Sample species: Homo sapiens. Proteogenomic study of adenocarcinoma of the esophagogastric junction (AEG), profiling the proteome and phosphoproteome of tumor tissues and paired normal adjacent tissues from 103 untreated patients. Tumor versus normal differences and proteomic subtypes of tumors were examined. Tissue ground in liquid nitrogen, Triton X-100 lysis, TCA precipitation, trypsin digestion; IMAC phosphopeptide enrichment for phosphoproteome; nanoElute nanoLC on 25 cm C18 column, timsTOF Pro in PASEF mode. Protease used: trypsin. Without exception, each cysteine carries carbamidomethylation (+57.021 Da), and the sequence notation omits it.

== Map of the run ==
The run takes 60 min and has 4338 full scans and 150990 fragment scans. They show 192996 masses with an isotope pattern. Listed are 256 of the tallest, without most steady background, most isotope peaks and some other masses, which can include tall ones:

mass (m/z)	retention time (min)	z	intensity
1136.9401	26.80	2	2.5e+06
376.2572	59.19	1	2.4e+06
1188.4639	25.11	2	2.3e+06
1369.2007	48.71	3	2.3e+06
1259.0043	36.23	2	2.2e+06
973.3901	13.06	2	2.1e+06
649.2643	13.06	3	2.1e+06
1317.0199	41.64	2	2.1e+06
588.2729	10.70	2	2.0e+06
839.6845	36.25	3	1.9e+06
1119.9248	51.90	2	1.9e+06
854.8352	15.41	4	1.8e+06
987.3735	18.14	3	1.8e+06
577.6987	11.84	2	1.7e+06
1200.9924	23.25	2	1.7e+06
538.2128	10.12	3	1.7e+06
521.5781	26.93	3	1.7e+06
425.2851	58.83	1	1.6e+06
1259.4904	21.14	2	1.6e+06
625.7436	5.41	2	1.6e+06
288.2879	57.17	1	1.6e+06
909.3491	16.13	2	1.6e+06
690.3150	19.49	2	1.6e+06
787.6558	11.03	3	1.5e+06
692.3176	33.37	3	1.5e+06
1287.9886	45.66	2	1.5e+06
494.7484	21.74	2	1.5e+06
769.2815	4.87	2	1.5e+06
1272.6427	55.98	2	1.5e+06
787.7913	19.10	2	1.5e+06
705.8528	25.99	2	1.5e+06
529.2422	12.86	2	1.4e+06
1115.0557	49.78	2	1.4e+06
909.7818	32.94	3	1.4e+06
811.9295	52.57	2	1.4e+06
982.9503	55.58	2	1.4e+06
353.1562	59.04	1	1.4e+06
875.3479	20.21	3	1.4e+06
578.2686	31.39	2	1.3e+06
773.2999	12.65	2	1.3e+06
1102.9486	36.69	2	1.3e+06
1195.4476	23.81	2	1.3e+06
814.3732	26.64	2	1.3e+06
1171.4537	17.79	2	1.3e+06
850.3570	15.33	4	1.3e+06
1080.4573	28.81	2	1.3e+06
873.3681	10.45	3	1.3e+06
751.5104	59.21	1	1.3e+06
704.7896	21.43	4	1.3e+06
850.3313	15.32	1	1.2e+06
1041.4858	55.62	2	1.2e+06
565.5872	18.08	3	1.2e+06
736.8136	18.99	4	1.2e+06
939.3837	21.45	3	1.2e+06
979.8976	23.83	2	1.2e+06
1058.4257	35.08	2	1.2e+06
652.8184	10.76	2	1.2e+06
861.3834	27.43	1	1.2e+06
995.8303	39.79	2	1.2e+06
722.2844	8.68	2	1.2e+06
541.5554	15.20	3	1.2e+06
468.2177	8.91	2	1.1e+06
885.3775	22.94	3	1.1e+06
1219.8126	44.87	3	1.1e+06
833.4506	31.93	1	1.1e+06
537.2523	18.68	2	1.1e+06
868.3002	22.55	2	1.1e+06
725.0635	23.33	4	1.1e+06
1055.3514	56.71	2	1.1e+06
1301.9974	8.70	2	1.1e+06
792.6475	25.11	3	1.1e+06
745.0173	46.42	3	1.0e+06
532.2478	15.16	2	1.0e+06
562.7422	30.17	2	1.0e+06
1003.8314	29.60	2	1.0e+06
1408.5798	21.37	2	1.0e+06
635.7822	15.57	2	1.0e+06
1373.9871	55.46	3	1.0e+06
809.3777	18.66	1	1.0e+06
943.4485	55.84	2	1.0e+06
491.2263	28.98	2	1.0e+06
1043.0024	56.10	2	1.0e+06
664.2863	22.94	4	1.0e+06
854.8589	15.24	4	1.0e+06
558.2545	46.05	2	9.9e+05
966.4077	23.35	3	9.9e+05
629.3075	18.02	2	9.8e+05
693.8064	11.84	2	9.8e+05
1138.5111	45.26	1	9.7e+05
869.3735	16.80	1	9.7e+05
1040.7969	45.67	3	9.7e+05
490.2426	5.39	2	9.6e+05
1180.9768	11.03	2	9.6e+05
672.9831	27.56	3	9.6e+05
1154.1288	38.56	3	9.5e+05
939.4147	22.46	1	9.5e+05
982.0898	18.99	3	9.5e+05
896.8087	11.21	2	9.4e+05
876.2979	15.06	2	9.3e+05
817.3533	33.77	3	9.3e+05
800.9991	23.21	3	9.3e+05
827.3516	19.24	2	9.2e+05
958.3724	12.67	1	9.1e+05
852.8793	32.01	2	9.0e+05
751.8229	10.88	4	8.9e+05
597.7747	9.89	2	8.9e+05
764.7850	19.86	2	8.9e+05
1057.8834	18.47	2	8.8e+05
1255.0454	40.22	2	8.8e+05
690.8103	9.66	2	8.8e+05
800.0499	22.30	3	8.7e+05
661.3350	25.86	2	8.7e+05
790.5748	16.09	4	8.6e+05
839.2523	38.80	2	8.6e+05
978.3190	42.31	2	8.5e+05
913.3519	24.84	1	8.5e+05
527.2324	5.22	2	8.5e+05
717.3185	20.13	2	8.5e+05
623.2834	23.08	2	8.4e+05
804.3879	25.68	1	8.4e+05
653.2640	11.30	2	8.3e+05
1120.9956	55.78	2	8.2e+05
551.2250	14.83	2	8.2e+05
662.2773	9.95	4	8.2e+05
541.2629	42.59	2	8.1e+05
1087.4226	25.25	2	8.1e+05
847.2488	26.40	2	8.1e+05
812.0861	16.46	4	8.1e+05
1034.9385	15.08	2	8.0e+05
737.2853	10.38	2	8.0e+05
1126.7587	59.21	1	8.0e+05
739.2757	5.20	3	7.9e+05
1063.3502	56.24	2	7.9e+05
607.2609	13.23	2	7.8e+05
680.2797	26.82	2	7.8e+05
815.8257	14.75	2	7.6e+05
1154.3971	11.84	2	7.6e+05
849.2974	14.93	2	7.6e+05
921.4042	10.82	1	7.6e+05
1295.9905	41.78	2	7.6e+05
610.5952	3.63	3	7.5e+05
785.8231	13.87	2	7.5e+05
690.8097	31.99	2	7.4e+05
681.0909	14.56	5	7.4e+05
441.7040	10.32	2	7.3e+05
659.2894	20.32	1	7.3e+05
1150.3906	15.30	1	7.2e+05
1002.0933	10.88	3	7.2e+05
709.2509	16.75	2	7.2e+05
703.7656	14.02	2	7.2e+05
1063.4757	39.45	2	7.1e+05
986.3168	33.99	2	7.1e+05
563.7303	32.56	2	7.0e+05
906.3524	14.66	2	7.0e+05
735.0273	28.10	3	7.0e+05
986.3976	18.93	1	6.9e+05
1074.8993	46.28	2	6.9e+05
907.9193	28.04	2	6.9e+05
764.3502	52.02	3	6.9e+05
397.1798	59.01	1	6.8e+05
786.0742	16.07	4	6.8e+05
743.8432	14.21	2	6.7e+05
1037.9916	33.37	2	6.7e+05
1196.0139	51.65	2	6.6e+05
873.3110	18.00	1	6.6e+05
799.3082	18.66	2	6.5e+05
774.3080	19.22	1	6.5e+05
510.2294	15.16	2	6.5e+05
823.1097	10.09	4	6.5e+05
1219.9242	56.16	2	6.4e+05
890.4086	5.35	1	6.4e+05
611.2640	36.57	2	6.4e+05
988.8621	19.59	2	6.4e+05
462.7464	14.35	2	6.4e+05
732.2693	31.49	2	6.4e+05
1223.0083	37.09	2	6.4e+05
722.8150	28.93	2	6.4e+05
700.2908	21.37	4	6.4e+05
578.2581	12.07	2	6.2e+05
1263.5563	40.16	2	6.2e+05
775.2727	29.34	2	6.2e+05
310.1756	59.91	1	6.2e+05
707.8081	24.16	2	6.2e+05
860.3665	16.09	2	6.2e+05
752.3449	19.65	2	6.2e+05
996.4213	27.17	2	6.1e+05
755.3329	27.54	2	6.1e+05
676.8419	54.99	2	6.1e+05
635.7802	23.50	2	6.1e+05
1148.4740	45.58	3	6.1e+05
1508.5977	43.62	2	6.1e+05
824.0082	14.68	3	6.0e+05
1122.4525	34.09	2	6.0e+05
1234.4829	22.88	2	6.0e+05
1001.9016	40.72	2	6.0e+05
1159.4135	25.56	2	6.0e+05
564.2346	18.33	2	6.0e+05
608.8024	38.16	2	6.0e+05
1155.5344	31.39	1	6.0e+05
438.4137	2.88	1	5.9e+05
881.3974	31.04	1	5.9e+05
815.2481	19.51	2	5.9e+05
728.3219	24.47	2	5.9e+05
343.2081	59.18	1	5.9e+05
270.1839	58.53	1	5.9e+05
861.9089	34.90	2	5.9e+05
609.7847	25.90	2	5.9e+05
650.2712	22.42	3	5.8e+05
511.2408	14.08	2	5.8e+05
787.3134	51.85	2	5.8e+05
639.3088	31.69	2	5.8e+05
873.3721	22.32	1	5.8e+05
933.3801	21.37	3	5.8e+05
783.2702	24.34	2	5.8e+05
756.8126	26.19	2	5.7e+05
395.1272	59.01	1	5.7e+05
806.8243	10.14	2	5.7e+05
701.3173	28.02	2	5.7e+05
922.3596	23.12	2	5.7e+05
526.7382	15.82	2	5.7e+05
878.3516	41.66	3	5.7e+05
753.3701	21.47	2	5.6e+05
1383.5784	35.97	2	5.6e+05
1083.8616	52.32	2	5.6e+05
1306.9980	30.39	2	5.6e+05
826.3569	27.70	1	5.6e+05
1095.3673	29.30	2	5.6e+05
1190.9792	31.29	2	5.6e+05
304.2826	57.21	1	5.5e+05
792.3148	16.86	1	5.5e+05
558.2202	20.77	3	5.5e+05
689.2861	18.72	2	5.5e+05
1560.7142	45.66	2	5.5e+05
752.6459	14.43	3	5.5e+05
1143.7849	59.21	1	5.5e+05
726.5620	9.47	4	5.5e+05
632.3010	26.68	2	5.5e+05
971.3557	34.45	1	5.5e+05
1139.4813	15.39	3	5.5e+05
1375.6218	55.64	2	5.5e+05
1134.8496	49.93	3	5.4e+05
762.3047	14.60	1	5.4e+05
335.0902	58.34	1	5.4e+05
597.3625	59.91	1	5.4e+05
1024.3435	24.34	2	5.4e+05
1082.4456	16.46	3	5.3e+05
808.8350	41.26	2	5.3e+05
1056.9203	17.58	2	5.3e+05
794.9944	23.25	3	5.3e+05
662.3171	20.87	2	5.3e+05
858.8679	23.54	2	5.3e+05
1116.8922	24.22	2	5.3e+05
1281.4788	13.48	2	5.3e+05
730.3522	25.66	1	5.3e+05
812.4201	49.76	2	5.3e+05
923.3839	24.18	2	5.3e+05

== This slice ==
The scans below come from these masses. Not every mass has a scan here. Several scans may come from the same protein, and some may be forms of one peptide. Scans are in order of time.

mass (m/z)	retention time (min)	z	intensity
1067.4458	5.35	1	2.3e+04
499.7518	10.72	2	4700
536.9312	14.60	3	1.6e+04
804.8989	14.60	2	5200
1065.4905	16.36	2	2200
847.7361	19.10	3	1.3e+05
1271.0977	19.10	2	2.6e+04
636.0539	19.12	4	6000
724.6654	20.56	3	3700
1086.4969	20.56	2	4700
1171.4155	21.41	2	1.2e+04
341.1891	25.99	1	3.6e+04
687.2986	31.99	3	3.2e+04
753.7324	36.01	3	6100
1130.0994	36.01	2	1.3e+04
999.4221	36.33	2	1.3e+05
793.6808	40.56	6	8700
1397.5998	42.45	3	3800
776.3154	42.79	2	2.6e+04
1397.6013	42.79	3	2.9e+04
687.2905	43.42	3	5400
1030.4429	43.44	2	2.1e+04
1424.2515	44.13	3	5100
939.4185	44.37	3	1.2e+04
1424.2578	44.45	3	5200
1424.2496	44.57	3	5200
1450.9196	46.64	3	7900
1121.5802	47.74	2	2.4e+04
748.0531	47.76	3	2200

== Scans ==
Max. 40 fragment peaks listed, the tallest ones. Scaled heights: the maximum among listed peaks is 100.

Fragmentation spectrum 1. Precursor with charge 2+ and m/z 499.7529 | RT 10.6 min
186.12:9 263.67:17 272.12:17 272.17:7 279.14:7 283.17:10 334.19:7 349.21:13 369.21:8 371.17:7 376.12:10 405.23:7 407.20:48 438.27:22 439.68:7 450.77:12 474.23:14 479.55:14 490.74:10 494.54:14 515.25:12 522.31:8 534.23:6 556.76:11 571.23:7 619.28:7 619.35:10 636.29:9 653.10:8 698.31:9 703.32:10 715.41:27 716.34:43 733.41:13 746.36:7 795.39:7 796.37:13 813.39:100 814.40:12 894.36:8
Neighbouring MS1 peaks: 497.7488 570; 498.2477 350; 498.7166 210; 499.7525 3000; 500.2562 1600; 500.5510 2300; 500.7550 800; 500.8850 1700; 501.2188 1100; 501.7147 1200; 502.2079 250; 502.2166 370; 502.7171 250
Possible peptides:
#1 GKPPT(+79.97)PPPK - very likely
Peak identities:
ion	m/z
y7	813.39
y7²⁺	407.20
y6	716.34
y7-H3PO4	715.41
y4	438.27
b5-H2O²⁺	272.12
y7-NH3	796.37
p-H3PO4²⁺	450.77
b3	283.17
p-H2O²⁺	490.74
b2	186.12
y5	619.28
y7-H2O	795.39

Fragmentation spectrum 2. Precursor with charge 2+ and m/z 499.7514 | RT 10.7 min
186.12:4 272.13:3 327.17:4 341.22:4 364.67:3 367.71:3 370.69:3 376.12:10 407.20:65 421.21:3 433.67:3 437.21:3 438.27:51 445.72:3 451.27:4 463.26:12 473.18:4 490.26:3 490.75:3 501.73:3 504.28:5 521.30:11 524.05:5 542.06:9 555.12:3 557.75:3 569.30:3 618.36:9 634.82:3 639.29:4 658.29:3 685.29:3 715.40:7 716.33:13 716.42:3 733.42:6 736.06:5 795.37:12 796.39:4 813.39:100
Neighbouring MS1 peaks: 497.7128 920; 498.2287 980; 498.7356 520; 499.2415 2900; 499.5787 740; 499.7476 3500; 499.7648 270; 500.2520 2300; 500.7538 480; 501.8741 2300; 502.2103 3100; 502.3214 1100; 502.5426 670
Same precursor as scan 1 and at about the same time. Recurring here: scan 1's b2, y4, y6, y7 and y7²⁺.
Possible peptides:
#1 GKPPT(+79.97)PPPK - near certain
Peak identities:
ion	m/z
y7	813.39
y7²⁺	407.20
y4	438.27
y6	716.33
y7-H2O	795.37
b5-H3PO4	463.26
y5-H3PO4	521.30
internal-PPT(+79.97)	376.12
y6-H3PO4	618.36
y7-H3PO4	715.40
b2	186.12
y3	341.22
b6	658.29
p-H2O²⁺	490.75
b5-H2O²⁺	272.13

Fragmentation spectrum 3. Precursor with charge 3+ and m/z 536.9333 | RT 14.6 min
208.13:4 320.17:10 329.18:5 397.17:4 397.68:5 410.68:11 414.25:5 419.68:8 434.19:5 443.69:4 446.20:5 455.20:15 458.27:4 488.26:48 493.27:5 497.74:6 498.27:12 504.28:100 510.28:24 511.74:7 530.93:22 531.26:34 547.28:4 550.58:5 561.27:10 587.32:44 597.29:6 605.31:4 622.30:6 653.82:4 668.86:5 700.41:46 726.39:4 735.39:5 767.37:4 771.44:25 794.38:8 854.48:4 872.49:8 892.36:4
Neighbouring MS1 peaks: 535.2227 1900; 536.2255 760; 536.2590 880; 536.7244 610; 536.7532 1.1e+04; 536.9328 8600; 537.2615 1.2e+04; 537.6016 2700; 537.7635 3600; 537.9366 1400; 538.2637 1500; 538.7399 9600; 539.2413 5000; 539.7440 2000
Possible peptides:
#1 RRES(+79.97)QTALVANQR - very likely
Peak identities:
ion	m/z
p-H3PO4³⁺	504.28
y4	488.26
y6	700.41
y5	587.32
p-NH3³⁺	531.26
y7	771.44
p-H2O³⁺	530.93
b7²⁺	455.20
b6-H2O²⁺	410.68
b9²⁺	561.27
b5-H3PO4²⁺	320.17
y8	872.49
b6²⁺	419.68
b8²⁺	511.74
b12-H3PO4²⁺	668.86
b7-H2O²⁺	446.20
a3	414.25
b7-NH3	892.36
y8-H2O	854.48

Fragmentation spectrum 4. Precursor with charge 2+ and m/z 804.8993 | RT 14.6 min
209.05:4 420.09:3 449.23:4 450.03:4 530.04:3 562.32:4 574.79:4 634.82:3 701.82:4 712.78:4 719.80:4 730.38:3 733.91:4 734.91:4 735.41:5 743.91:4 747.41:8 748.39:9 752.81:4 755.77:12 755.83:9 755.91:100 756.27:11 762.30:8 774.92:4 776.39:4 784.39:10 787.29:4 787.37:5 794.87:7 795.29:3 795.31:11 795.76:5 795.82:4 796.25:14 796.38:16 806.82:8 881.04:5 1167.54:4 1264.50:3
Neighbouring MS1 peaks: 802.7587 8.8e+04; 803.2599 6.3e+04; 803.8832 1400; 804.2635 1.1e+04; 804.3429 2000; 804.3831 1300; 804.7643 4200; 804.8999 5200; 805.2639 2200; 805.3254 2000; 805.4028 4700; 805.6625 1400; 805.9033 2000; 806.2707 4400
Possible peptides:
#1 RRES(+79.97)QTALVANQR - long shot
#2 RRESQT(+79.97)ALVANQR - long shot
The doubt is over which residue is modified.
Peak identities for the leading candidate:
ion	m/z
p-H3PO4²⁺	755.91
p-NH3²⁺	796.38
y10	1167.54

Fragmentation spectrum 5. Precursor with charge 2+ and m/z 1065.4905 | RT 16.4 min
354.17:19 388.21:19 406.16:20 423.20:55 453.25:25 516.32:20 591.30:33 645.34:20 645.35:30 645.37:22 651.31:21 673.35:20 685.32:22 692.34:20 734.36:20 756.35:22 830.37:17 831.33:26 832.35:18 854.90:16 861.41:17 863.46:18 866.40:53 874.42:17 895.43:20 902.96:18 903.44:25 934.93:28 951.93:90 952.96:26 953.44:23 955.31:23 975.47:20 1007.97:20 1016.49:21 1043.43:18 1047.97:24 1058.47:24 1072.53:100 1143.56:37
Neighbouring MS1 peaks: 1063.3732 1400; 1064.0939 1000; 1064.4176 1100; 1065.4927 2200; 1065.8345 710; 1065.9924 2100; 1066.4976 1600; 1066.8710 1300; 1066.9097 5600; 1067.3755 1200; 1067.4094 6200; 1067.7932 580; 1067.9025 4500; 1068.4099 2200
Possible peptides:
#1 VQPQQS(+79.97)PAAAPGGTDEKPSGK - very likely
Peak identities:
ion	m/z
y11	1072.53
y19²⁺	951.93
y12	1143.56
y6	645.35
b4	453.25
b10	1058.47
p-H3PO4²⁺	1016.49
y5	516.32
y10	975.47
y4	388.21
y19-H3PO4²⁺	902.96
y17-H2O²⁺	830.37

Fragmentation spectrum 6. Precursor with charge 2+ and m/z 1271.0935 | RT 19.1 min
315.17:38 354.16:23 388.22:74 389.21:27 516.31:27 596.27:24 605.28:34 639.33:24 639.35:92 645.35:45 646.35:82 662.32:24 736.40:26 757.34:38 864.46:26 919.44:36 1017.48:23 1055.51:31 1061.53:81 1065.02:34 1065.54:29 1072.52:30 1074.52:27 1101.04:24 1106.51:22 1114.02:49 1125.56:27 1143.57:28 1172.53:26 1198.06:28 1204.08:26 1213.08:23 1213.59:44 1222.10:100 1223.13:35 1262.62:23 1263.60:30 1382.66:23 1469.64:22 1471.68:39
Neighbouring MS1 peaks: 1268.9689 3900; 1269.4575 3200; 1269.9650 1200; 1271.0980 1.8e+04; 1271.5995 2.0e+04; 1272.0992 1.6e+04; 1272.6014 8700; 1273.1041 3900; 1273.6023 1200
Relative to scan 5, this peptide measures about 411.21 Da heavier. The peaks in common include scan 5's y4, y5, y6, y11 and y12. Moved by the same mass: that scan's b4 to 864.46 (b8 here).
Possible peptides:
#1 DKAPVQPQQS(+79.97)PAAAPGGTDEKPSGK - near certain
Peak identities:
ion	m/z
p-H3PO4²⁺	1222.10
b6	639.35
b10-H3PO4	1061.53
y4	388.22
y22²⁺	1114.02
y6	645.35
y24²⁺	1213.59
b3	315.17
y22-H3PO4²⁺	1065.02
y11-NH3	1055.51
y11	1072.52
y12	1143.57
b24²⁺	1198.06
y12-H2O	1125.56
y5	516.31
b7	736.40
b8	864.46

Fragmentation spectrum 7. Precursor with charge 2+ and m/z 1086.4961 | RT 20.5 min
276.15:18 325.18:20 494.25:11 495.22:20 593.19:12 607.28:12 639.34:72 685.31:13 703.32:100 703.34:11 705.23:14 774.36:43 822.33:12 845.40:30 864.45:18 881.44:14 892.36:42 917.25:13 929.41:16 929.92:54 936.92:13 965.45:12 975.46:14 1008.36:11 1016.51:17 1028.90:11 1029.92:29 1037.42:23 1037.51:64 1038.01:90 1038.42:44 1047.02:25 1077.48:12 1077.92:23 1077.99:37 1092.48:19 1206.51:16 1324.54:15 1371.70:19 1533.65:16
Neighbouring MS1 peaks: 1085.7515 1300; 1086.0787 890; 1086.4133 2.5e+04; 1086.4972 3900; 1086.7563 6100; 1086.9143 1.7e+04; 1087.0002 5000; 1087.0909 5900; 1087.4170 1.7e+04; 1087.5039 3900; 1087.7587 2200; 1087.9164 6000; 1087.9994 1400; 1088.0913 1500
Compared with scan 6, the neutral mass is about 369.19 Da lighter. Shared peaks include that scan's b6 and b8. Moved by the same mass, divided by the ion's charge: that scan's y6 to 276.15 (y2 here), y11 to 703.32 (y7 here), y12 to 774.36 (y8 here), y22²⁺ to 929.41 (y18²⁺ here).
Possible peptides:
#1 DKAPVQPQQS(+79.97)PAAAPGGTDEK - very likely
Peak identities:
ion	m/z
y7	703.32
p-H3PO4²⁺+i	1038.01
b6	639.34
p-H3PO4²⁺	1037.51
y8	774.36
p-NH3²⁺	1077.99
y9	845.40
internal-PVQ	325.18
b14-H3PO4	1371.70
b8	864.45
y2	276.15
y15	1533.65
y18²⁺	929.41
y7-H2O	685.31
p-H2O²⁺	1077.48
b5-NH3	494.25

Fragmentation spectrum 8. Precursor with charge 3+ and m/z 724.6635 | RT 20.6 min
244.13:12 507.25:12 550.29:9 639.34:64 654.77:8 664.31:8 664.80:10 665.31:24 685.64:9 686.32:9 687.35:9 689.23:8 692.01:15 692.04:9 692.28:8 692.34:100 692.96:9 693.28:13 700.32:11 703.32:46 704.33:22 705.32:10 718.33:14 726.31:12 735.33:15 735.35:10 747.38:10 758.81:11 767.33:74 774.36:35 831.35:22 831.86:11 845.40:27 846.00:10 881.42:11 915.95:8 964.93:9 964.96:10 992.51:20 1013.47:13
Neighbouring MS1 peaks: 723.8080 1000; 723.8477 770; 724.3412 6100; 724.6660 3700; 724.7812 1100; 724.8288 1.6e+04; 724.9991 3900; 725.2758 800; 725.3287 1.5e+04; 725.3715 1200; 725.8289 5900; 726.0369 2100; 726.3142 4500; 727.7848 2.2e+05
The same neutral mass as scan 7, in a different charge state and at about the same time. The peaks in common include scan 7's b6, y7, y8 and y9.
Possible peptides:
#1 DKAPVQPQQS(+79.97)PAAAPGGTDEK - very likely
Peak identities:
ion	m/z
y15²⁺	767.33
b6	639.34
y7	703.32
y8	774.36
y9	845.40
y16²⁺	831.35
b9	992.51
p-H3PO4³⁺	692.01
y15-H3PO4²⁺	718.33
y11	1013.47
b2	244.13
y11²⁺	507.25
y15-NH3²⁺	758.81
b14²⁺	735.35
y19²⁺	964.93
internal-PVQPQ	550.29
y19-H3PO4²⁺	915.95
y13²⁺	654.77
b12²⁺	664.31

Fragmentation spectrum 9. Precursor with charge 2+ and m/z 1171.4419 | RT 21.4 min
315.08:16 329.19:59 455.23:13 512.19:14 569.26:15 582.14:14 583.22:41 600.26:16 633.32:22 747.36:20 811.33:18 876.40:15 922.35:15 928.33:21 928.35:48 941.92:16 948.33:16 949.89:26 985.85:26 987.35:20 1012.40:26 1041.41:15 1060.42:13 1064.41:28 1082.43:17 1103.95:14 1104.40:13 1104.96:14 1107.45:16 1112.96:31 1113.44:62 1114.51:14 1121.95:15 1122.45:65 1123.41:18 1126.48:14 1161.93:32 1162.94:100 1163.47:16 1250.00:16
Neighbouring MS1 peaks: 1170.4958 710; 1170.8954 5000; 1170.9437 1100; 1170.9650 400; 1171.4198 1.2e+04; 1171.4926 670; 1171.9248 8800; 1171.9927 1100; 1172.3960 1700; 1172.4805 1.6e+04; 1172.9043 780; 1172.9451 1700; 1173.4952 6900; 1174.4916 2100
Possible peptides: unknown

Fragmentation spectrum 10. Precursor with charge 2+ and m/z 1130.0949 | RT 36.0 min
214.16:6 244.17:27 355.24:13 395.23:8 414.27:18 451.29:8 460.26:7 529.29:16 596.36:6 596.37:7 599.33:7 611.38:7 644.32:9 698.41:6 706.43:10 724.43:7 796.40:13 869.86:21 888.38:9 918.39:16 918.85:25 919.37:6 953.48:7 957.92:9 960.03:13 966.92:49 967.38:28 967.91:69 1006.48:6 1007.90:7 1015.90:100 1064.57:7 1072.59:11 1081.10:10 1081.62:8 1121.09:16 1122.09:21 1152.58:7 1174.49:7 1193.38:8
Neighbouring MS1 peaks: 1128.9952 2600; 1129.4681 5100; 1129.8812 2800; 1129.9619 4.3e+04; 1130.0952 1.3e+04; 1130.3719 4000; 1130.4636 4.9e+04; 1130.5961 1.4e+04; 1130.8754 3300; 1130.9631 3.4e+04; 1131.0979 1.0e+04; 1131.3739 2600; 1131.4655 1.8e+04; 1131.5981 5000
Possible peptides:
#1 QLLLQQQQQQQVSGLKS(+79.97)PK - very likely
Peak identities:
ion	m/z
y2	244.17
p-H2O²⁺	1121.09
b3	355.24
y7	796.40
p-H3PO4²⁺	1081.10
b6-H2O	706.43
b4-NH3	451.29
b6	724.43
y6-H3PO4	611.38
b5	596.37
a2	214.16
y9-NH3	1006.48
y7-H3PO4	698.41

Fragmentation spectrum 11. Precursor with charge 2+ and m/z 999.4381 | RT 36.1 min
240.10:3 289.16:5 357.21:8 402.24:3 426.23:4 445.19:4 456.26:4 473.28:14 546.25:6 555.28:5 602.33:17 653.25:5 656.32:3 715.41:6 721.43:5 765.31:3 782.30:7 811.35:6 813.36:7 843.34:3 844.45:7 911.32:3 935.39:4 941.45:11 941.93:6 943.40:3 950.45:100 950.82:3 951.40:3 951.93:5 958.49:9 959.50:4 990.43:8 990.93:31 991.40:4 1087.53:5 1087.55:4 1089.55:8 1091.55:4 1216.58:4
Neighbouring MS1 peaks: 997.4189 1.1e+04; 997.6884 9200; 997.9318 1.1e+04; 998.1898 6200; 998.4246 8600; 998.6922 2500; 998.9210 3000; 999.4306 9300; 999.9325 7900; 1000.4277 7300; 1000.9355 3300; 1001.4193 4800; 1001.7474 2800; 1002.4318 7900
Possible peptides:
#1 KIDS(+79.97)EEEENELEAINR - near certain
Peak identities:
ion	m/z
p-H3PO4²⁺	950.45
p-NH3²⁺	990.93
y5	602.33
y4	473.28
y8	958.49
b3	357.21
p-H2O²⁺	990.43
y7	844.45
b6	782.30
b7-H3PO4	813.36
y6	715.41
b5-H3PO4	555.28
y2	289.16
b5	653.25
y9	1087.53
y10	1216.58
y4-NH3	456.26
b4-H3PO4	426.23
y15²⁺	935.39
y3	402.24

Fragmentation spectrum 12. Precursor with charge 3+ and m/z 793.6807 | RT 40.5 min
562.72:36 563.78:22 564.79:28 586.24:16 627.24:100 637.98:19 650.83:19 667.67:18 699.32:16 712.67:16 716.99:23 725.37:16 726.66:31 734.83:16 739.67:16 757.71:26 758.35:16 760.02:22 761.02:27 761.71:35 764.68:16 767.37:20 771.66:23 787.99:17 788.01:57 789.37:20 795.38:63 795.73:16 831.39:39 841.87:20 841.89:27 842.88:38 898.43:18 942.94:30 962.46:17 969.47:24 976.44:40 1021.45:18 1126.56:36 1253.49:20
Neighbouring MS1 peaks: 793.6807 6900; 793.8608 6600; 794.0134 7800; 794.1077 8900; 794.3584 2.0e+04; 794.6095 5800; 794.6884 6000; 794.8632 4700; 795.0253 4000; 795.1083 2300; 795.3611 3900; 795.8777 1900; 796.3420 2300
Possible peptides:
#1 NSKS(+79.97)PTEYHEPVYANPFYR - long shot
Peak identities:
ion	m/z
b10²⁺	627.24
p-NH3³⁺	788.01
y16-H3PO4²⁺	976.44
y13²⁺	842.88
y9	1126.56
b9²⁺	562.72
y17³⁺	726.66
p-H3PO4³⁺	761.02
y9²⁺	563.78
b10	1253.49
y6	767.37
b17²⁺	1021.45

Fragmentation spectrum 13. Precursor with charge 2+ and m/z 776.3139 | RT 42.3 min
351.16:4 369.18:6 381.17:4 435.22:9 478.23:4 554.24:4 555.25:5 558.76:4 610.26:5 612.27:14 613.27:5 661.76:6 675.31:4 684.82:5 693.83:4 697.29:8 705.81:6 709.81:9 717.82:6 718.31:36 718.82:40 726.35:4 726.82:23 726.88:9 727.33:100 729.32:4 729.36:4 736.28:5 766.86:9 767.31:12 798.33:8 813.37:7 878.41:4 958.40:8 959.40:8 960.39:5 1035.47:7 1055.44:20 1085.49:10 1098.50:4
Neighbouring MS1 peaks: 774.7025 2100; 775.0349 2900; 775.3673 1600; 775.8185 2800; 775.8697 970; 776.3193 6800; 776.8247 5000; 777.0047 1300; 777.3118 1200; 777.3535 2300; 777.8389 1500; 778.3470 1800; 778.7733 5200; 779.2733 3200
Possible peptides:
#1 S(+79.97)PTTSSITSGYFSH - toss-up
#2 SPTT(+79.97)SSITSGYFSH - long shot
The doubt is over which residue is modified.
Peak identities for the leading candidate:
ion	m/z
p-H3PO4²⁺	727.33
p-H2O²⁺	767.31
y10	1085.49
y6	697.29
y7	798.33
b4-H3PO4	369.18
y5	610.26
b7-H2O	736.28

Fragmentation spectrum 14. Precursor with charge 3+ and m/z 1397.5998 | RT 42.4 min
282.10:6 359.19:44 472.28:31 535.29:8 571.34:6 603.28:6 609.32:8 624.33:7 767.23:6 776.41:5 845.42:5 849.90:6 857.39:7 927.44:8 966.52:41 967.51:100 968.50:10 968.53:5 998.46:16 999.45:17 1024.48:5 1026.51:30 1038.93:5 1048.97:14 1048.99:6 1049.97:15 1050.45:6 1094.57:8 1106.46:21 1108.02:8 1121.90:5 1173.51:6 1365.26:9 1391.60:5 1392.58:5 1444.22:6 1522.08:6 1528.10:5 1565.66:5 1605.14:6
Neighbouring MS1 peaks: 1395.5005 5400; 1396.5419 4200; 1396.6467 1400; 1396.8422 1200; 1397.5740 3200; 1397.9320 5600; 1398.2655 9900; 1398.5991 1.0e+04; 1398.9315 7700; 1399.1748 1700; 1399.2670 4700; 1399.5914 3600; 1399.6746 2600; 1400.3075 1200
Possible peptides:
#1 APTPVSASSEVS(+79.97)PESQEDSETPAEEDSGSEQPPNSVLPDK - toss-up
#2 APTPVSASSEVSPES(+79.97)QEDSETPAEEDSGSEQPPNSVLPDK - long shot
#3 APTPVSASSEVSPESQEDS(+79.97)ETPAEEDSGSEQPPNSVLPDK - long shot
#4 APTPVSASSEVSPESQEDSET(+79.97)PAEEDSGSEQPPNSVLPDK - long shot
The doubt is over which residue is modified.
Peak identities for the leading candidate:
ion	m/z
y3	359.19
y9	966.52
y4	472.28
b11	1026.51
y19²⁺	998.46
b10	927.44
b6-H2O	535.29
y10	1094.57
b7	624.33
y16²⁺	849.90
y20²⁺	1048.99
y5	571.34
p-H2O³⁺	1391.60

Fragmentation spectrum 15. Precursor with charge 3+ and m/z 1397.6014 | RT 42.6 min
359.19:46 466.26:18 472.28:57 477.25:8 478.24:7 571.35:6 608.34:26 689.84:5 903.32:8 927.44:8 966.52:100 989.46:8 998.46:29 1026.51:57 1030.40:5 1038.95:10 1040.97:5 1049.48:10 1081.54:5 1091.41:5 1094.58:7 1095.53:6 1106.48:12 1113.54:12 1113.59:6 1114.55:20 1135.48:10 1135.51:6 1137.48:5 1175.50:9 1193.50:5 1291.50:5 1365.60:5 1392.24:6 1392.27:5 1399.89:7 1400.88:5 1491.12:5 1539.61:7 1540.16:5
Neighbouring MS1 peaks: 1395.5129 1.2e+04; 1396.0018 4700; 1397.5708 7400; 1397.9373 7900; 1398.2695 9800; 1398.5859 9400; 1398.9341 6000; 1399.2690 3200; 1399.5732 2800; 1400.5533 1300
Possible peptides:
#1 APTPVSASSEVS(+79.97)PESQEDSETPAEEDSGSEQPPNSVLPDK - long shot
#2 APTPVSASSEVSPESQEDSET(+79.97)PAEEDSGSEQPPNSVLPDK - long shot
#3 APTPVSASSEVSPESQEDS(+79.97)ETPAEEDSGSEQPPNSVLPDK - long shot
#4 APTPVSASSEVSPES(+79.97)QEDSETPAEEDSGSEQPPNSVLPDK - long shot
The doubt is over which residue is modified.
Peak identities for the leading candidate:
ion	m/z
y9	966.52
b11	1026.51
y4	472.28
y3	359.19
y19²⁺	998.46
internal-PPNSVL	608.34
b5	466.26
b12-H2O	1175.50
b10	927.44
y10	1094.58
y5	571.35
b12-H3PO4	1095.53
y28-NH3²⁺	1491.12
b12	1193.50

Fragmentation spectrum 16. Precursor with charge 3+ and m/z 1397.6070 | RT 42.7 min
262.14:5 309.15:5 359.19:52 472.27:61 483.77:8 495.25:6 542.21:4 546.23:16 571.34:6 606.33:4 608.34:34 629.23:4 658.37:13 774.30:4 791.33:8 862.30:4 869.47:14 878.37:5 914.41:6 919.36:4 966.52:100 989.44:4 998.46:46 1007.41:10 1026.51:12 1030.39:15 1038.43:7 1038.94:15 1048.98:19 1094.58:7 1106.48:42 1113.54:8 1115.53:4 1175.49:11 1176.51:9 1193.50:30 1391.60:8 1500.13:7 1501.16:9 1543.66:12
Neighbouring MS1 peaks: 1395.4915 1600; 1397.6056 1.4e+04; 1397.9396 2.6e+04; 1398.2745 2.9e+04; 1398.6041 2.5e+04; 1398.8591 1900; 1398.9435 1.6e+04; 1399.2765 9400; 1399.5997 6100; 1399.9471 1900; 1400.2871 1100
Possible peptides:
#1 APT(+79.97)PVSASSEVSPESQEDSETPAEEDSGSEQPPNSVLPDK - likely
#2 APTPVS(+79.97)ASSEVSPESQEDSETPAEEDSGSEQPPNSVLPDK - long shot
The doubt is over which residue is modified.
Peak identities for the leading candidate:
ion	m/z
y9	966.52
y4	472.27
y3	359.19
y19²⁺	998.46
b11	1106.48
internal-PPNSVL	608.34
b12	1193.50
y20²⁺	1048.98
b5	546.23
y8	869.47
y6	658.37
b12-H2O	1175.49
b10	1007.41
y9²⁺	483.77
p-H2O³⁺	1391.60
b8	791.33
y10	1094.58
internal-PPNSV	495.25
y5	571.34
y17²⁺	914.41
internal-PPN	309.15
b9	878.37
y2	262.14
y19-H2O²⁺	989.44
internal-PAEED	542.21
b7-H3PO4	606.33

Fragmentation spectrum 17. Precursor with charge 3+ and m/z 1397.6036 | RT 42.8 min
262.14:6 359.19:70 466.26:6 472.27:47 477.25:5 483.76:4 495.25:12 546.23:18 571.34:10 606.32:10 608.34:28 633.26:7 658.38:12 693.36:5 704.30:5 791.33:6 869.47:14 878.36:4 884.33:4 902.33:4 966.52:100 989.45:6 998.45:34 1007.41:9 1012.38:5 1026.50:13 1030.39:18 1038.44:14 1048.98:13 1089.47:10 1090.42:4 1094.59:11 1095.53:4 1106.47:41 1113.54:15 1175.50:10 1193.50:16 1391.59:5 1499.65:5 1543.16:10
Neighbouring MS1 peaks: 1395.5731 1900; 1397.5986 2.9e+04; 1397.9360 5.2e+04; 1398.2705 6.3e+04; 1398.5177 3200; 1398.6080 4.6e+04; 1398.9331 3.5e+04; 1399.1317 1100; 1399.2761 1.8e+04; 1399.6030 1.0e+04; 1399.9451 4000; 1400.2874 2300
Possible peptides:
#1 APT(+79.97)PVSASSEVSPESQEDSETPAEEDSGSEQPPNSVLPDK - likely
#2 APTPVS(+79.97)ASSEVSPESQEDSETPAEEDSGSEQPPNSVLPDK - long shot
The doubt is over which residue is modified.
Peak identities for the leading candidate:
ion	m/z
y9	966.52
y3	359.19
y4	472.27
b11	1106.47
y19²⁺	998.45
internal-PPNSVL	608.34
b5	546.23
b12	1193.50
y8	869.47
y20²⁺	1048.98
y6	658.38
internal-PPNSV	495.25
y10	1094.59
y29²⁺	1543.16
b7-H3PO4	606.32
b12-H2O	1175.50
y5	571.34
b10	1007.41
b6	633.26
b8	791.33
y19-H2O²⁺	989.45
y2	262.14
b8-H3PO4	693.36
y28²⁺	1499.65
p-H2O³⁺	1391.59
b7	704.30
y9²⁺	483.76
b9	878.36
b12-H3PO4	1095.53

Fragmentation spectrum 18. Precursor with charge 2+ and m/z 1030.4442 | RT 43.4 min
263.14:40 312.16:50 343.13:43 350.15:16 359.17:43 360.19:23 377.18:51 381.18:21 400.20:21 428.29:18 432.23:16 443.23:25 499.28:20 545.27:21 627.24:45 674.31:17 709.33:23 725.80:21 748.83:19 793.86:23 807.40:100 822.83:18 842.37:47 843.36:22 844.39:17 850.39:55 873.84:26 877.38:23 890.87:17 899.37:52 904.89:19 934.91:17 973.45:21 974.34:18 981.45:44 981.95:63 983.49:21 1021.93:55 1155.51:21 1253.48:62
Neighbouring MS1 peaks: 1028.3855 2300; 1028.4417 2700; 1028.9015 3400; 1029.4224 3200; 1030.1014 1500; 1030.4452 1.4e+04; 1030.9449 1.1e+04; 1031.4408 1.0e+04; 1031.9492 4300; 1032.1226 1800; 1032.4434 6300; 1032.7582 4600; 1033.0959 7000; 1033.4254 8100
Possible peptides:
#1 NSKS(+79.97)PTEYHEPVYANPF - toss-up
#2 NS(+79.97)KSPTEYHEPVYANPF - long shot
The doubt is over which residue is modified.
Peak identities for the leading candidate:
ion	m/z
y7	807.40
p-H3PO4²⁺+i	981.95
b10	1253.48
p-NH3²⁺	1021.93
b15-H3PO4²⁺	850.39
b15²⁺	899.37
y3	377.18
b3-H2O	312.16
b10²⁺	627.24
p-H3PO4²⁺	981.45
y3-H2O	359.17
y2	263.14
internal-PVY	360.19
internal-PVYAN	545.27
b10-H3PO4	1155.51
b15-NH3²⁺	890.87
y11-H2O²⁺	674.31

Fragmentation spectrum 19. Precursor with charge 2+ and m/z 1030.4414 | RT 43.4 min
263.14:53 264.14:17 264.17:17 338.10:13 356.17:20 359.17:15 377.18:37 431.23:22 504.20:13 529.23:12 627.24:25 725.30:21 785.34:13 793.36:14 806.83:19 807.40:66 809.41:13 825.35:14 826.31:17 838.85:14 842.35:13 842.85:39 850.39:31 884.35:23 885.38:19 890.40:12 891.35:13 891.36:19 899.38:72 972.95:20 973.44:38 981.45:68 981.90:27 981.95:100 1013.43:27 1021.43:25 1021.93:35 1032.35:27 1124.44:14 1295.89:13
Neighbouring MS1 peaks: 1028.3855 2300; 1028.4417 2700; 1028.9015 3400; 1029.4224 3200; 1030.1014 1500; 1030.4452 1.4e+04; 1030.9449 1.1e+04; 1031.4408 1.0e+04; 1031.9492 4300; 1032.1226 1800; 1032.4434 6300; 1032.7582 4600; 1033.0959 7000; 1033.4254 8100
Possible peptides:
#1 NSKS(+79.97)PTEYHEPVYANPF - likely
Peak identities:
ion	m/z
p-H3PO4²⁺+i	981.95
b15²⁺	899.38
p-H3PO4²⁺	981.45
y7	807.40
y2	263.14
y16²⁺	973.44
y3	377.18
p-NH3²⁺	1021.93
b15-H3PO4²⁺	850.39
b10²⁺	627.24
p-H2O²⁺	1021.43
internal-PVYA	431.23
b12²⁺	725.30
b13²⁺	806.83
y3-H2O	359.17
b9	1124.44
b14-H3PO4²⁺	793.36
b14²⁺	842.35

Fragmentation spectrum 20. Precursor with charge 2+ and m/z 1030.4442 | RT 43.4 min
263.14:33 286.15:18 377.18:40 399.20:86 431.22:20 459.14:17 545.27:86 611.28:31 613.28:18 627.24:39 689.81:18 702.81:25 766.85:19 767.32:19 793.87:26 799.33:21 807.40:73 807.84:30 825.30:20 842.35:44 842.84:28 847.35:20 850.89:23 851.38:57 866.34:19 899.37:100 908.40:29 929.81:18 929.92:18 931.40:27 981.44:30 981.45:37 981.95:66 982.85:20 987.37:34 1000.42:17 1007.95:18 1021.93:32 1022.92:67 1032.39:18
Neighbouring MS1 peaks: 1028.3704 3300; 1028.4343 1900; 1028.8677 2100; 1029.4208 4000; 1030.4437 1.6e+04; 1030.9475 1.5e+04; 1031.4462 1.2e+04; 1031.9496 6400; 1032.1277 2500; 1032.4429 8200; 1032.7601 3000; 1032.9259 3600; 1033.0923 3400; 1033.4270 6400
Possible peptides:
#1 NSKS(+79.97)PTEYHEPVYANPF - toss-up
#2 NSKSPTEY(+79.97)HEPVYANPF - long shot
The doubt is over which residue is modified.
Peak identities for the leading candidate:
ion	m/z
b15²⁺	899.37
internal-PVYAN	545.27
b4-H3PO4	399.20
y7	807.40
p-H3PO4²⁺+i	981.95
b14²⁺	842.35
y3	377.18
b10²⁺	627.24
p-H3PO4²⁺	981.45
b8	987.37
y2	263.14
p-NH3²⁺	1021.93
y5	611.28
internal-PVYA	431.22
y15²⁺	929.92

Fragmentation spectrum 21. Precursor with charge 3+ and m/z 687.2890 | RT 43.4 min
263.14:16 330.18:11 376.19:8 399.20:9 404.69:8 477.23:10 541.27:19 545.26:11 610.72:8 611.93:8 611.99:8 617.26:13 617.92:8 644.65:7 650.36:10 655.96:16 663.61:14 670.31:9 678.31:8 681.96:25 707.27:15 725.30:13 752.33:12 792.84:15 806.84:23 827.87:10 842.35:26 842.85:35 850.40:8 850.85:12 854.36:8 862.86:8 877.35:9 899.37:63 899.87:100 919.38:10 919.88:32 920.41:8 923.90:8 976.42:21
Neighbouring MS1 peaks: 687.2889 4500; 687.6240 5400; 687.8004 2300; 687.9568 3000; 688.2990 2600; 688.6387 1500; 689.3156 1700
Possible peptides:
#1 NSKS(+79.97)PTEYHEPVYANPF - likely
#2 NSKSPTEY(+79.97)HEPVYANPF - long shot
The doubt is over which residue is modified.
Peak identities for the leading candidate:
ion	m/z
b15²⁺+i	899.87
b15²⁺	899.37
b14²⁺+i	842.85
b14²⁺	842.35
b13²⁺	806.84
y2	263.14
b12²⁺	725.30
b3	330.18
b4-H3PO4	399.20
b15-H3PO4²⁺	850.40

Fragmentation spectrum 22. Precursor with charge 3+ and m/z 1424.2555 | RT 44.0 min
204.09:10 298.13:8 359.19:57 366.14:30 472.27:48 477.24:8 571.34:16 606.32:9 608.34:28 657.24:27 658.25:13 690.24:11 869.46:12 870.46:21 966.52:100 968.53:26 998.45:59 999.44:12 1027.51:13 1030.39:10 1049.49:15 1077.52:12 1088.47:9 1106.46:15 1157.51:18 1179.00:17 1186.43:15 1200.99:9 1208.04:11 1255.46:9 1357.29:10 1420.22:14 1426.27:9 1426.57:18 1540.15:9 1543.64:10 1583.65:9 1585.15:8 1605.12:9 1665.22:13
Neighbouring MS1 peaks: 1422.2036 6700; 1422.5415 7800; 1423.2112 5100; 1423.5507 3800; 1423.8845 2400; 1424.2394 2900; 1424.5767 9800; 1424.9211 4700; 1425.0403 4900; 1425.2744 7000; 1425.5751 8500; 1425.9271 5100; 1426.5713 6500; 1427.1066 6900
Possible peptides: unidentified

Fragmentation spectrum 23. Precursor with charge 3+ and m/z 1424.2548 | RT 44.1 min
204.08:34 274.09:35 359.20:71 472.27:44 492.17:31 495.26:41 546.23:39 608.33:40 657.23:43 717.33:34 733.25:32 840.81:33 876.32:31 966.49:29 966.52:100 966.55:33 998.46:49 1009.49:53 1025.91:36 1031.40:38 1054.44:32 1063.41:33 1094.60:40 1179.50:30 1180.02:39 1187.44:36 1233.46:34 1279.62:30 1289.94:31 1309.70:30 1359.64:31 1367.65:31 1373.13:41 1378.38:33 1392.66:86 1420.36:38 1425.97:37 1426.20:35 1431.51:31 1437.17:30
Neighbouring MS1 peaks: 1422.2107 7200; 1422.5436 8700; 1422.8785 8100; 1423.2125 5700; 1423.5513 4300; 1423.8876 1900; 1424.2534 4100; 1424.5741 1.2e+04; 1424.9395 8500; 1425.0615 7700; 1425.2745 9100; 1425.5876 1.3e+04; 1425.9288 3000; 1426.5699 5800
Possible peptides:
#1 APTPVSAS(+79.97)SEVS(+79.97)PESQEDSETPAEEDSGSEQPPNSVLPDK - long shot
#2 APT(+79.97)PVSASSEVS(+79.97)PESQEDSETPAEEDSGSEQPPNSVLPDK - long shot
#3 APTPVSASS(+79.97)EVS(+79.97)PESQEDSETPAEEDSGSEQPPNSVLPDK - long shot
#4 APTPVS(+79.97)ASSEVS(+79.97)PESQEDSETPAEEDSGSEQPPNSVLPDK - long shot
The doubt is over which residue is modified.
Peak identities for the leading candidate:
ion	m/z
y9	966.52
y3	359.20
y19²⁺	998.46
y4	472.27
y10	1094.60

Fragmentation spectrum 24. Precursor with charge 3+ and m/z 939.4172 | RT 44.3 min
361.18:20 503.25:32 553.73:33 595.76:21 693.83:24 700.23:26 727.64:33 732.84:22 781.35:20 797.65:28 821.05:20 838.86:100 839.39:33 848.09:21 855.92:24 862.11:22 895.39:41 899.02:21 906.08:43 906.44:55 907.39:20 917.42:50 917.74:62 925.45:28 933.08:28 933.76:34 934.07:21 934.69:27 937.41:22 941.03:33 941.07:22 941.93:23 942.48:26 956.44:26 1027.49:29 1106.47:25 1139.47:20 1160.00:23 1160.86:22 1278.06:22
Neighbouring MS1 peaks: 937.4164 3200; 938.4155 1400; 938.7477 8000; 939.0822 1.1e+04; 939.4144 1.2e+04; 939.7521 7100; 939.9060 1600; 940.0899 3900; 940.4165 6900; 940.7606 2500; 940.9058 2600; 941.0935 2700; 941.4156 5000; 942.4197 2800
Possible peptides:
#1 RYSDKY(+79.97)NVPISSADIAQNQEFYK - toss-up
#2 RY(+79.97)SDKYNVPISSADIAQNQEFYK - long shot
The doubt is over which residue is modified.
Peak identities for the leading candidate:
ion	m/z
b14²⁺	838.86
b15²⁺	895.39
p-NH3³⁺	933.76
b8²⁺	553.73
y8	1027.49
y7	956.44
b8	1106.47
y15²⁺	855.92
b13²⁺	781.35

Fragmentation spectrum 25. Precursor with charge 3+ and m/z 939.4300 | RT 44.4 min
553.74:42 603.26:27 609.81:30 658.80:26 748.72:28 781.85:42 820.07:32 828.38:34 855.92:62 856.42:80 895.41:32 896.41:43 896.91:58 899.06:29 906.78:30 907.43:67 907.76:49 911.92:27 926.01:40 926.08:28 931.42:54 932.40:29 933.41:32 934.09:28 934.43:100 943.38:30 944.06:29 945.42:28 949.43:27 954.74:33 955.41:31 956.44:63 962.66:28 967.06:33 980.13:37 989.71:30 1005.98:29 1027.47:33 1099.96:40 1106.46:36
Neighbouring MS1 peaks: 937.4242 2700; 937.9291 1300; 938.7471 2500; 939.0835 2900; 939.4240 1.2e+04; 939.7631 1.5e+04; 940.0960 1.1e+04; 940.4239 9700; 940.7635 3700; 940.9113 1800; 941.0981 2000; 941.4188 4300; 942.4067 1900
Possible peptides:
#1 RYSDKY(+79.97)NVPISSADIAQNQEFYK - toss-up
#2 RY(+79.97)SDKYNVPISSADIAQNQEFYK - long shot
#3 RYS(+79.97)DKYNVPISSADIAQNQEFYK - long shot
The doubt is over which residue is modified.
Peak identities for the leading candidate:
ion	m/z
y15²⁺+i	856.42
y7	956.44
y15²⁺	855.92
b8²⁺	553.74
b8	1106.46
y6	828.38
y8	1027.47
b15²⁺	895.41
p-H3PO4³⁺	906.78
b10²⁺	658.80

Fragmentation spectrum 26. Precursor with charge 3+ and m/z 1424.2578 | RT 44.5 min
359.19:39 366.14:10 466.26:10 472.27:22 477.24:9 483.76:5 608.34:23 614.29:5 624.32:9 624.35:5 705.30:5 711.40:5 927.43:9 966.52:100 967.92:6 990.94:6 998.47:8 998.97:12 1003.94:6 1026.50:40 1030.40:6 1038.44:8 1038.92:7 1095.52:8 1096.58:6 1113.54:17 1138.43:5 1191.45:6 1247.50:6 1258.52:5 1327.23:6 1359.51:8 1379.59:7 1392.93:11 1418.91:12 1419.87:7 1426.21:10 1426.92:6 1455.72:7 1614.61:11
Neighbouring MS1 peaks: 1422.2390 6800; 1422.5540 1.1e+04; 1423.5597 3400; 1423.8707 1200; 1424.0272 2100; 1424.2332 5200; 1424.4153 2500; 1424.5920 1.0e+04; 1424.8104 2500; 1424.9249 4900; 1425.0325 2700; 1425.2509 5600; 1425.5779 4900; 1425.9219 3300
Possible peptides:
#1 APTPVSASSEVSPESQEDSET(+79.97)PAEEDSGS(+79.97)EQPPNSVLPDK - long shot
#2 APTPVSASSEVSPES(+79.97)QEDSETPAEEDSGS(+79.97)EQPPNSVLPDK - long shot
#3 APTPVSASSEVSPESQEDS(+79.97)ETPAEEDSGS(+79.97)EQPPNSVLPDK - long shot
The doubt is over which residue is modified.
Peak identities for the leading candidate:
ion	m/z
y9	966.52
b11	1026.50
y3	359.19
internal-PPNSVL	608.34
y4	472.27
b12	1113.54
y29-NH3²⁺	1614.61
b5	466.26
b10	927.43
y19²⁺	1038.44
b12-H2O	1095.52
b7	624.35
y9²⁺	483.76

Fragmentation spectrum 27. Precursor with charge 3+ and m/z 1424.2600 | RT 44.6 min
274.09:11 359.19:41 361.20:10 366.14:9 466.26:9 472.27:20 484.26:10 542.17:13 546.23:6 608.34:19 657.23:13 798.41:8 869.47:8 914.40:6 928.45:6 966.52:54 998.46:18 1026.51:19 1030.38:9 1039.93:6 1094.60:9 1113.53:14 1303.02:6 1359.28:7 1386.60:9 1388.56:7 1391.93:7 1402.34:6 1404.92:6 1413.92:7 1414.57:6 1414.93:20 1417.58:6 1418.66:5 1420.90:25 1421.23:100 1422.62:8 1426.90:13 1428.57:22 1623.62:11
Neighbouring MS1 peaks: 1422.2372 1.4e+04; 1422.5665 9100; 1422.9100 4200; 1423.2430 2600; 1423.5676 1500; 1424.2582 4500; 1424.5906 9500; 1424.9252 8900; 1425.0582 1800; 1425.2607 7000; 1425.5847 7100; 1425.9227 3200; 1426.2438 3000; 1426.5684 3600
Possible peptides:
#1 APTPVSASSEVSPESQEDSET(+79.97)PAEEDSGS(+79.97)EQPPNSVLPDK - long shot
#2 APTPVSASSEVSPESQEDS(+79.97)ET(+79.97)PAEEDSGSEQPPNSVLPDK - long shot
#3 APTPVSASSEVSPES(+79.97)QEDSET(+79.97)PAEEDSGSEQPPNSVLPDK - long shot
#4 APTPVSASSEVSPES(+79.97)QEDS(+79.97)ETPAEEDSGSEQPPNSVLPDK - long shot
The doubt is over which residue is modified.
Peak identities for the leading candidate:
ion	m/z
y9	966.52
y3	359.19
y4	472.27
b11	1026.51
internal-PPNSVL	608.34
b12	1113.53
b5	466.26
y10	1094.60
b9	798.41
y8	869.47
y26-H3PO4²⁺	1417.58

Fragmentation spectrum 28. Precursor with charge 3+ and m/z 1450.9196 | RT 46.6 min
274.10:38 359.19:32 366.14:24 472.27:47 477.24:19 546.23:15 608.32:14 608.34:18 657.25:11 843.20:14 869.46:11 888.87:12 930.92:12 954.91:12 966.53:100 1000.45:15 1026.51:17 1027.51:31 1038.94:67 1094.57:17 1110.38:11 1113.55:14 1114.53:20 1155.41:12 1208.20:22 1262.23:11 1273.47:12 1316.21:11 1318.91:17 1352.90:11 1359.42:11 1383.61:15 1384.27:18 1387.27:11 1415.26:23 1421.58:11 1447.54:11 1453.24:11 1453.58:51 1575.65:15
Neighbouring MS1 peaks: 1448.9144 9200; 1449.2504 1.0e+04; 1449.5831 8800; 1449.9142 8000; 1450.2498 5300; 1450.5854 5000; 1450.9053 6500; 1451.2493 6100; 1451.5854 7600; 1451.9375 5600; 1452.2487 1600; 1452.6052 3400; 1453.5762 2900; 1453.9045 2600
Possible peptides:
#1 APTPVSASSEVSPES(+79.97)QEDSET(+79.97)PAEEDSGS(+79.97)EQPPNSVLPDK - long shot
#2 APTPVSASSEVSPESQEDS(+79.97)ET(+79.97)PAEEDSGS(+79.97)EQPPNSVLPDK - long shot
#3 APTPVSASSEVSPES(+79.97)QEDSETPAEEDS(+79.97)GS(+79.97)EQPPNSVLPDK - long shot
#4 APTPVSASSEVSPESQEDS(+79.97)ETPAEEDS(+79.97)GS(+79.97)EQPPNSVLPDK - long shot
The doubt is over which residue is modified.
Peak identities for the leading candidate:
ion	m/z
y9	966.53
y4	472.27
y3	359.19
internal-PPNSVL	608.34
b11	1026.51
y10	1094.57
b12	1113.55
y8	869.46

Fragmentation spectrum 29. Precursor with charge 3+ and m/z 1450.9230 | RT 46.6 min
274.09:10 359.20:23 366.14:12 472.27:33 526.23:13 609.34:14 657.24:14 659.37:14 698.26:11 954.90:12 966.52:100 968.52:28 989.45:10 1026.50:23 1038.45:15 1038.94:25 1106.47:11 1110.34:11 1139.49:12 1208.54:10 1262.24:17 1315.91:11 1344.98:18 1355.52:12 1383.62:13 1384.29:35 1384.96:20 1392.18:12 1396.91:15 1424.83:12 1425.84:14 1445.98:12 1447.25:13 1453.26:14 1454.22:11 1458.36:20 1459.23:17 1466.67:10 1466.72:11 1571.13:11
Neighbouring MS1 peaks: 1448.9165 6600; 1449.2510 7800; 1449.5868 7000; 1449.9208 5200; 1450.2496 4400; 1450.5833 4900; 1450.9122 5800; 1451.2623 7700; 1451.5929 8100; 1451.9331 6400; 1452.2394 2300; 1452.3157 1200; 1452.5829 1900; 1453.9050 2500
Possible peptides:
#1 APTPVSASSEVS(+79.97)PESQEDS(+79.97)ETPAEEDS(+79.97)GSEQPPNSVLPDK - long shot
#2 APTPVSASSEVS(+79.97)PESQEDSET(+79.97)PAEEDS(+79.97)GSEQPPNSVLPDK - long shot
#3 APT(+79.97)PVSASSEVSPESQEDS(+79.97)ETPAEEDS(+79.97)GSEQPPNSVLPDK - long shot
#4 APT(+79.97)PVSASSEVSPESQEDSET(+79.97)PAEEDS(+79.97)GSEQPPNSVLPDK - long shot
The doubt is over which residue is modified.
Peak identities for the leading candidate:
ion	m/z
y9	966.52
y4	472.27
y3	359.20
b11	1026.50
y19²⁺	1038.45
y28-NH3²⁺	1571.13
y19-H3PO4²⁺	989.45

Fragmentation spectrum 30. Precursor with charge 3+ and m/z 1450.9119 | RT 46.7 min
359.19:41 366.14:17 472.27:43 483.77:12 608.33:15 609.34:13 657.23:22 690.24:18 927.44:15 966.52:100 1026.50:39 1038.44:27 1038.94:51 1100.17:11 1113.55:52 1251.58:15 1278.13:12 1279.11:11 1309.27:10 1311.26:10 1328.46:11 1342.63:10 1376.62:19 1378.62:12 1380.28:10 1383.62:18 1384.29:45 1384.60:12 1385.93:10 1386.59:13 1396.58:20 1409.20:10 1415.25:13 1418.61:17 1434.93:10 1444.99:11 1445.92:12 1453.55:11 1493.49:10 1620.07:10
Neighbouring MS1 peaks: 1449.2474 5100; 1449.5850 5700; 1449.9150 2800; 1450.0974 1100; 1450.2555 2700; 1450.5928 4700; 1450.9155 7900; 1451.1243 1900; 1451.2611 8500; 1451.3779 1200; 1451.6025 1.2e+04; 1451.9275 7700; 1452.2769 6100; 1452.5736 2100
Possible peptides:
#1 APTPVSASSEVSPES(+79.97)QEDSET(+79.97)PAEEDS(+79.97)GSEQPPNSVLPDK - long shot
#2 APTPVSASSEVSPES(+79.97)QEDS(+79.97)ETPAEEDS(+79.97)GSEQPPNSVLPDK - long shot
#3 APTPVSASSEVS(+79.97)PES(+79.97)QEDSETPAEEDSGS(+79.97)EQPPNSVLPDK - long shot
#4 APTPVSASSEVSPES(+79.97)QEDSETPAEEDS(+79.97)GS(+79.97)EQPPNSVLPDK - long shot
The doubt is over which residue is modified.
Peak identities for the leading candidate:
ion	m/z
y9	966.52
b12	1113.55
y19²⁺+i	1038.94
y4	472.27
y3	359.19
b11	1026.50
y19²⁺	1038.44
b10	927.44
y9²⁺	483.77

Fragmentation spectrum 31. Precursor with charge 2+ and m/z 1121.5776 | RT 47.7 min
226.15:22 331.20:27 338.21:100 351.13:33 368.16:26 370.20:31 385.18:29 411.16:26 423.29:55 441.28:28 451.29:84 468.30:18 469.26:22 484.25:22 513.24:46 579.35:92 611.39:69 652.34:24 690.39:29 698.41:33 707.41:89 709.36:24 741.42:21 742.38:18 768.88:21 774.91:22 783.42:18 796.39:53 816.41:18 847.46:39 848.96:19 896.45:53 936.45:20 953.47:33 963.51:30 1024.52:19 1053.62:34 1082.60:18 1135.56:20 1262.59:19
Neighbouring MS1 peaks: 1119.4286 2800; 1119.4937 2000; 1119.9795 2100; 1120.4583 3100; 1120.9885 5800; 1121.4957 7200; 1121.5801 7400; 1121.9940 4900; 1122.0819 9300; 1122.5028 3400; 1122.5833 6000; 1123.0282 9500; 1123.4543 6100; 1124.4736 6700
Against scan 10, this peptide measures about 17.03 Da lighter. Recurring here: scan 10's y7. Shifted by that mass: scan 10's b3 to 338.21, b5 to 579.35, b6 to 707.41.
Possible peptides:
#1 (-17.03)-QLLLQQQQQQQVSGLKS(+79.97)PK - near certain
Peak identities:
ion	m/z
b3	338.21
b5	579.35
b6	707.41
b4	451.29
y6-H3PO4	611.39
a4	423.29
y7	796.39
y15²⁺	896.45
internal-QQQQ	513.24
y15-H3PO4²⁺	847.46
y10-H3PO4	1053.62
y7-H3PO4	698.41
b8	963.51
internal-QQQ	385.18
b6-NH3	690.39
y4-H3PO4	441.28
y3	411.16
y6	709.36
y5	652.34
internal-QQQV	484.25
y2-H2O	226.15
y11-NH3	1262.59
y14-H3PO4²⁺	783.42

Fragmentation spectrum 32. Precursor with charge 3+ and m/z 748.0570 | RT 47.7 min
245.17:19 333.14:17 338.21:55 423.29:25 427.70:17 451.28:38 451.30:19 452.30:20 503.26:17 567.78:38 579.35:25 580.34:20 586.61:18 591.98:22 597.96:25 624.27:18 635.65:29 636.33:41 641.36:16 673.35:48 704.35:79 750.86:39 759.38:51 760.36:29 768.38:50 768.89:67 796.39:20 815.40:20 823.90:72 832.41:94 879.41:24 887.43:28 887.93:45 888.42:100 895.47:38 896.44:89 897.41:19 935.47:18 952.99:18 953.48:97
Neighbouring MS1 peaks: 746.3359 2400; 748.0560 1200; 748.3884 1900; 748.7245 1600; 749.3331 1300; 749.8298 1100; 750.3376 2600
Same neutral mass as scan 31, in a different charge state and at about the same time. The peaks in common include scan 31's b3, b4, b5, y7 and y15²⁺.
Possible peptides:
#1 (-17.03)-QLLLQQQQQQQVSGLKS(+79.97)PK - likely
#2 (-17.03)-QLLLQQQQQQQVS(+79.97)GLKSPK - long shot
The doubt is over which residue is modified.
Peak identities for the leading candidate:
ion	m/z
y14²⁺	832.41
y15²⁺	896.44
y12²⁺	704.35
y14-NH3²⁺	823.90
y13²⁺+i	768.89
b3	338.21
y13-H2O²⁺	759.38
y13²⁺	768.38
y15-NH3²⁺	887.93
y8	895.47
y10-NH3²⁺	567.78
y16³⁺	635.65
y15-H2O²⁺	887.43
a4	423.29
b5	579.35
y7	796.39
b4	451.30
y16²⁺	952.99
y9-H2O²⁺	503.26

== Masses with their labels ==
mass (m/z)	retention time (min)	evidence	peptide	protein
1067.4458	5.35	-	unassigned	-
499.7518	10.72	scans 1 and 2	GKPPT(+79.97)PPPK	PLEKHO2
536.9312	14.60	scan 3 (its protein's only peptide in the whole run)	RRES(+79.97)QTALVANQR	TMEM100 (rests on one peptide)
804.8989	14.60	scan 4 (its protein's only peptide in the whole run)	RRES(+79.97)QTALVANQR (only a guess)	TMEM100, if the peptide is right (rests on one peptide)
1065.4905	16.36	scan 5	VQPQQS(+79.97)PAAAPGGTDEKPSGK	PSMD2
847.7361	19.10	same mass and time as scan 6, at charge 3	DKAPVQPQQS(+79.97)PAAAPGGTDEKPSGK	PSMD2
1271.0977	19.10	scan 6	DKAPVQPQQS(+79.97)PAAAPGGTDEKPSGK	PSMD2
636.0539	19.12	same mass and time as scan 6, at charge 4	DKAPVQPQQS(+79.97)PAAAPGGTDEKPSGK	PSMD2
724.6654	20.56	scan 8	DKAPVQPQQS(+79.97)PAAAPGGTDEK	PSMD2
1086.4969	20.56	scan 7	DKAPVQPQQS(+79.97)PAAAPGGTDEK	PSMD2
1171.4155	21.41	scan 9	unassigned	-
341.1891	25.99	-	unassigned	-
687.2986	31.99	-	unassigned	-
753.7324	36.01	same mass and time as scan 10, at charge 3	QLLLQQQQQQQVSGLKS(+79.97)PK	FOXP1
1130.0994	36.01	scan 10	QLLLQQQQQQQVSGLKS(+79.97)PK	FOXP1
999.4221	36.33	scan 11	KIDS(+79.97)EEEENELEAINR	KIF13A
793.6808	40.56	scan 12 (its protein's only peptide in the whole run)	NSKS(+79.97)PTEYHEPVYANPFYR (only a guess)	PALMD, if the peptide is right (rests on one peptide)
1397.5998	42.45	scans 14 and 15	APTPVSASSEVS(+79.97)PESQEDSETPAEEDSGSEQPPNSVLPDK (site uncertain)	PLEKHO2
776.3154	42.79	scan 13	S(+79.97)PTTSSITSGYFSH (uncertain)	KIF13A, if the peptide is right
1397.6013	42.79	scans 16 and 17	APT(+79.97)PVSASSEVSPESQEDSETPAEEDSGSEQPPNSVLPDK (site uncertain)	PLEKHO2
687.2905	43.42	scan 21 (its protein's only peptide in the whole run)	NSKS(+79.97)PTEYHEPVYANPF (uncertain)	PALMD, if the peptide is right (rests on one peptide)
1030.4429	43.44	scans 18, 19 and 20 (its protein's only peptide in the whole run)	NSKS(+79.97)PTEYHEPVYANPF (uncertain)	PALMD, if the peptide is right (rests on one peptide)
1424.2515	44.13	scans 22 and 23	APTPVSAS(+79.97)SEVS(+79.97)PESQEDSETPAEEDSGSEQPPNSVLPDK (only a guess)	PLEKHO2, if the peptide is right
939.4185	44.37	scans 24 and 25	RYSDKY(+79.97)NVPISSADIAQNQEFYK (only a guess)	FOXP1, if the peptide is right
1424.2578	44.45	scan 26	APTPVSASSEVSPESQEDSET(+79.97)PAEEDSGS(+79.97)EQPPNSVLPDK (only a guess)	PLEKHO2, if the peptide is right
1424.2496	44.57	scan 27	APTPVSASSEVSPESQEDSET(+79.97)PAEEDSGS(+79.97)EQPPNSVLPDK (only a guess)	PLEKHO2, if the peptide is right
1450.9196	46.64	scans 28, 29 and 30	APTPVSASSEVSPES(+79.97)QEDSET(+79.97)PAEEDSGS(+79.97)EQPPNSVLPDK (only a guess)	PLEKHO2, if the peptide is right
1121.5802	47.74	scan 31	(-17.03)-QLLLQQQQQQQVSGLKS(+79.97)PK	FOXP1
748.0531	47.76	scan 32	(-17.03)-QLLLQQQQQQQVSGLKS(+79.97)PK (site uncertain)	FOXP1

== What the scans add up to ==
- Scans 1, 2, 14, 16 and 17: 2 peptides of Pleckstrin homology domain-containing family O member 2 (PLEKHO2, Q8TD55). These scans cover residues 230-269 and 307-315 of its 490 residues. Scans 15, 23, 26, 27, 28, 29 and 30 may belong here too.
- Scans 5, 6, 7 and 8: 3 peptides of 26S proteasome non-ATPase regulatory subunit 2 (PSMD2, Q13200). These scans cover residues 7-31 of its 908 residues.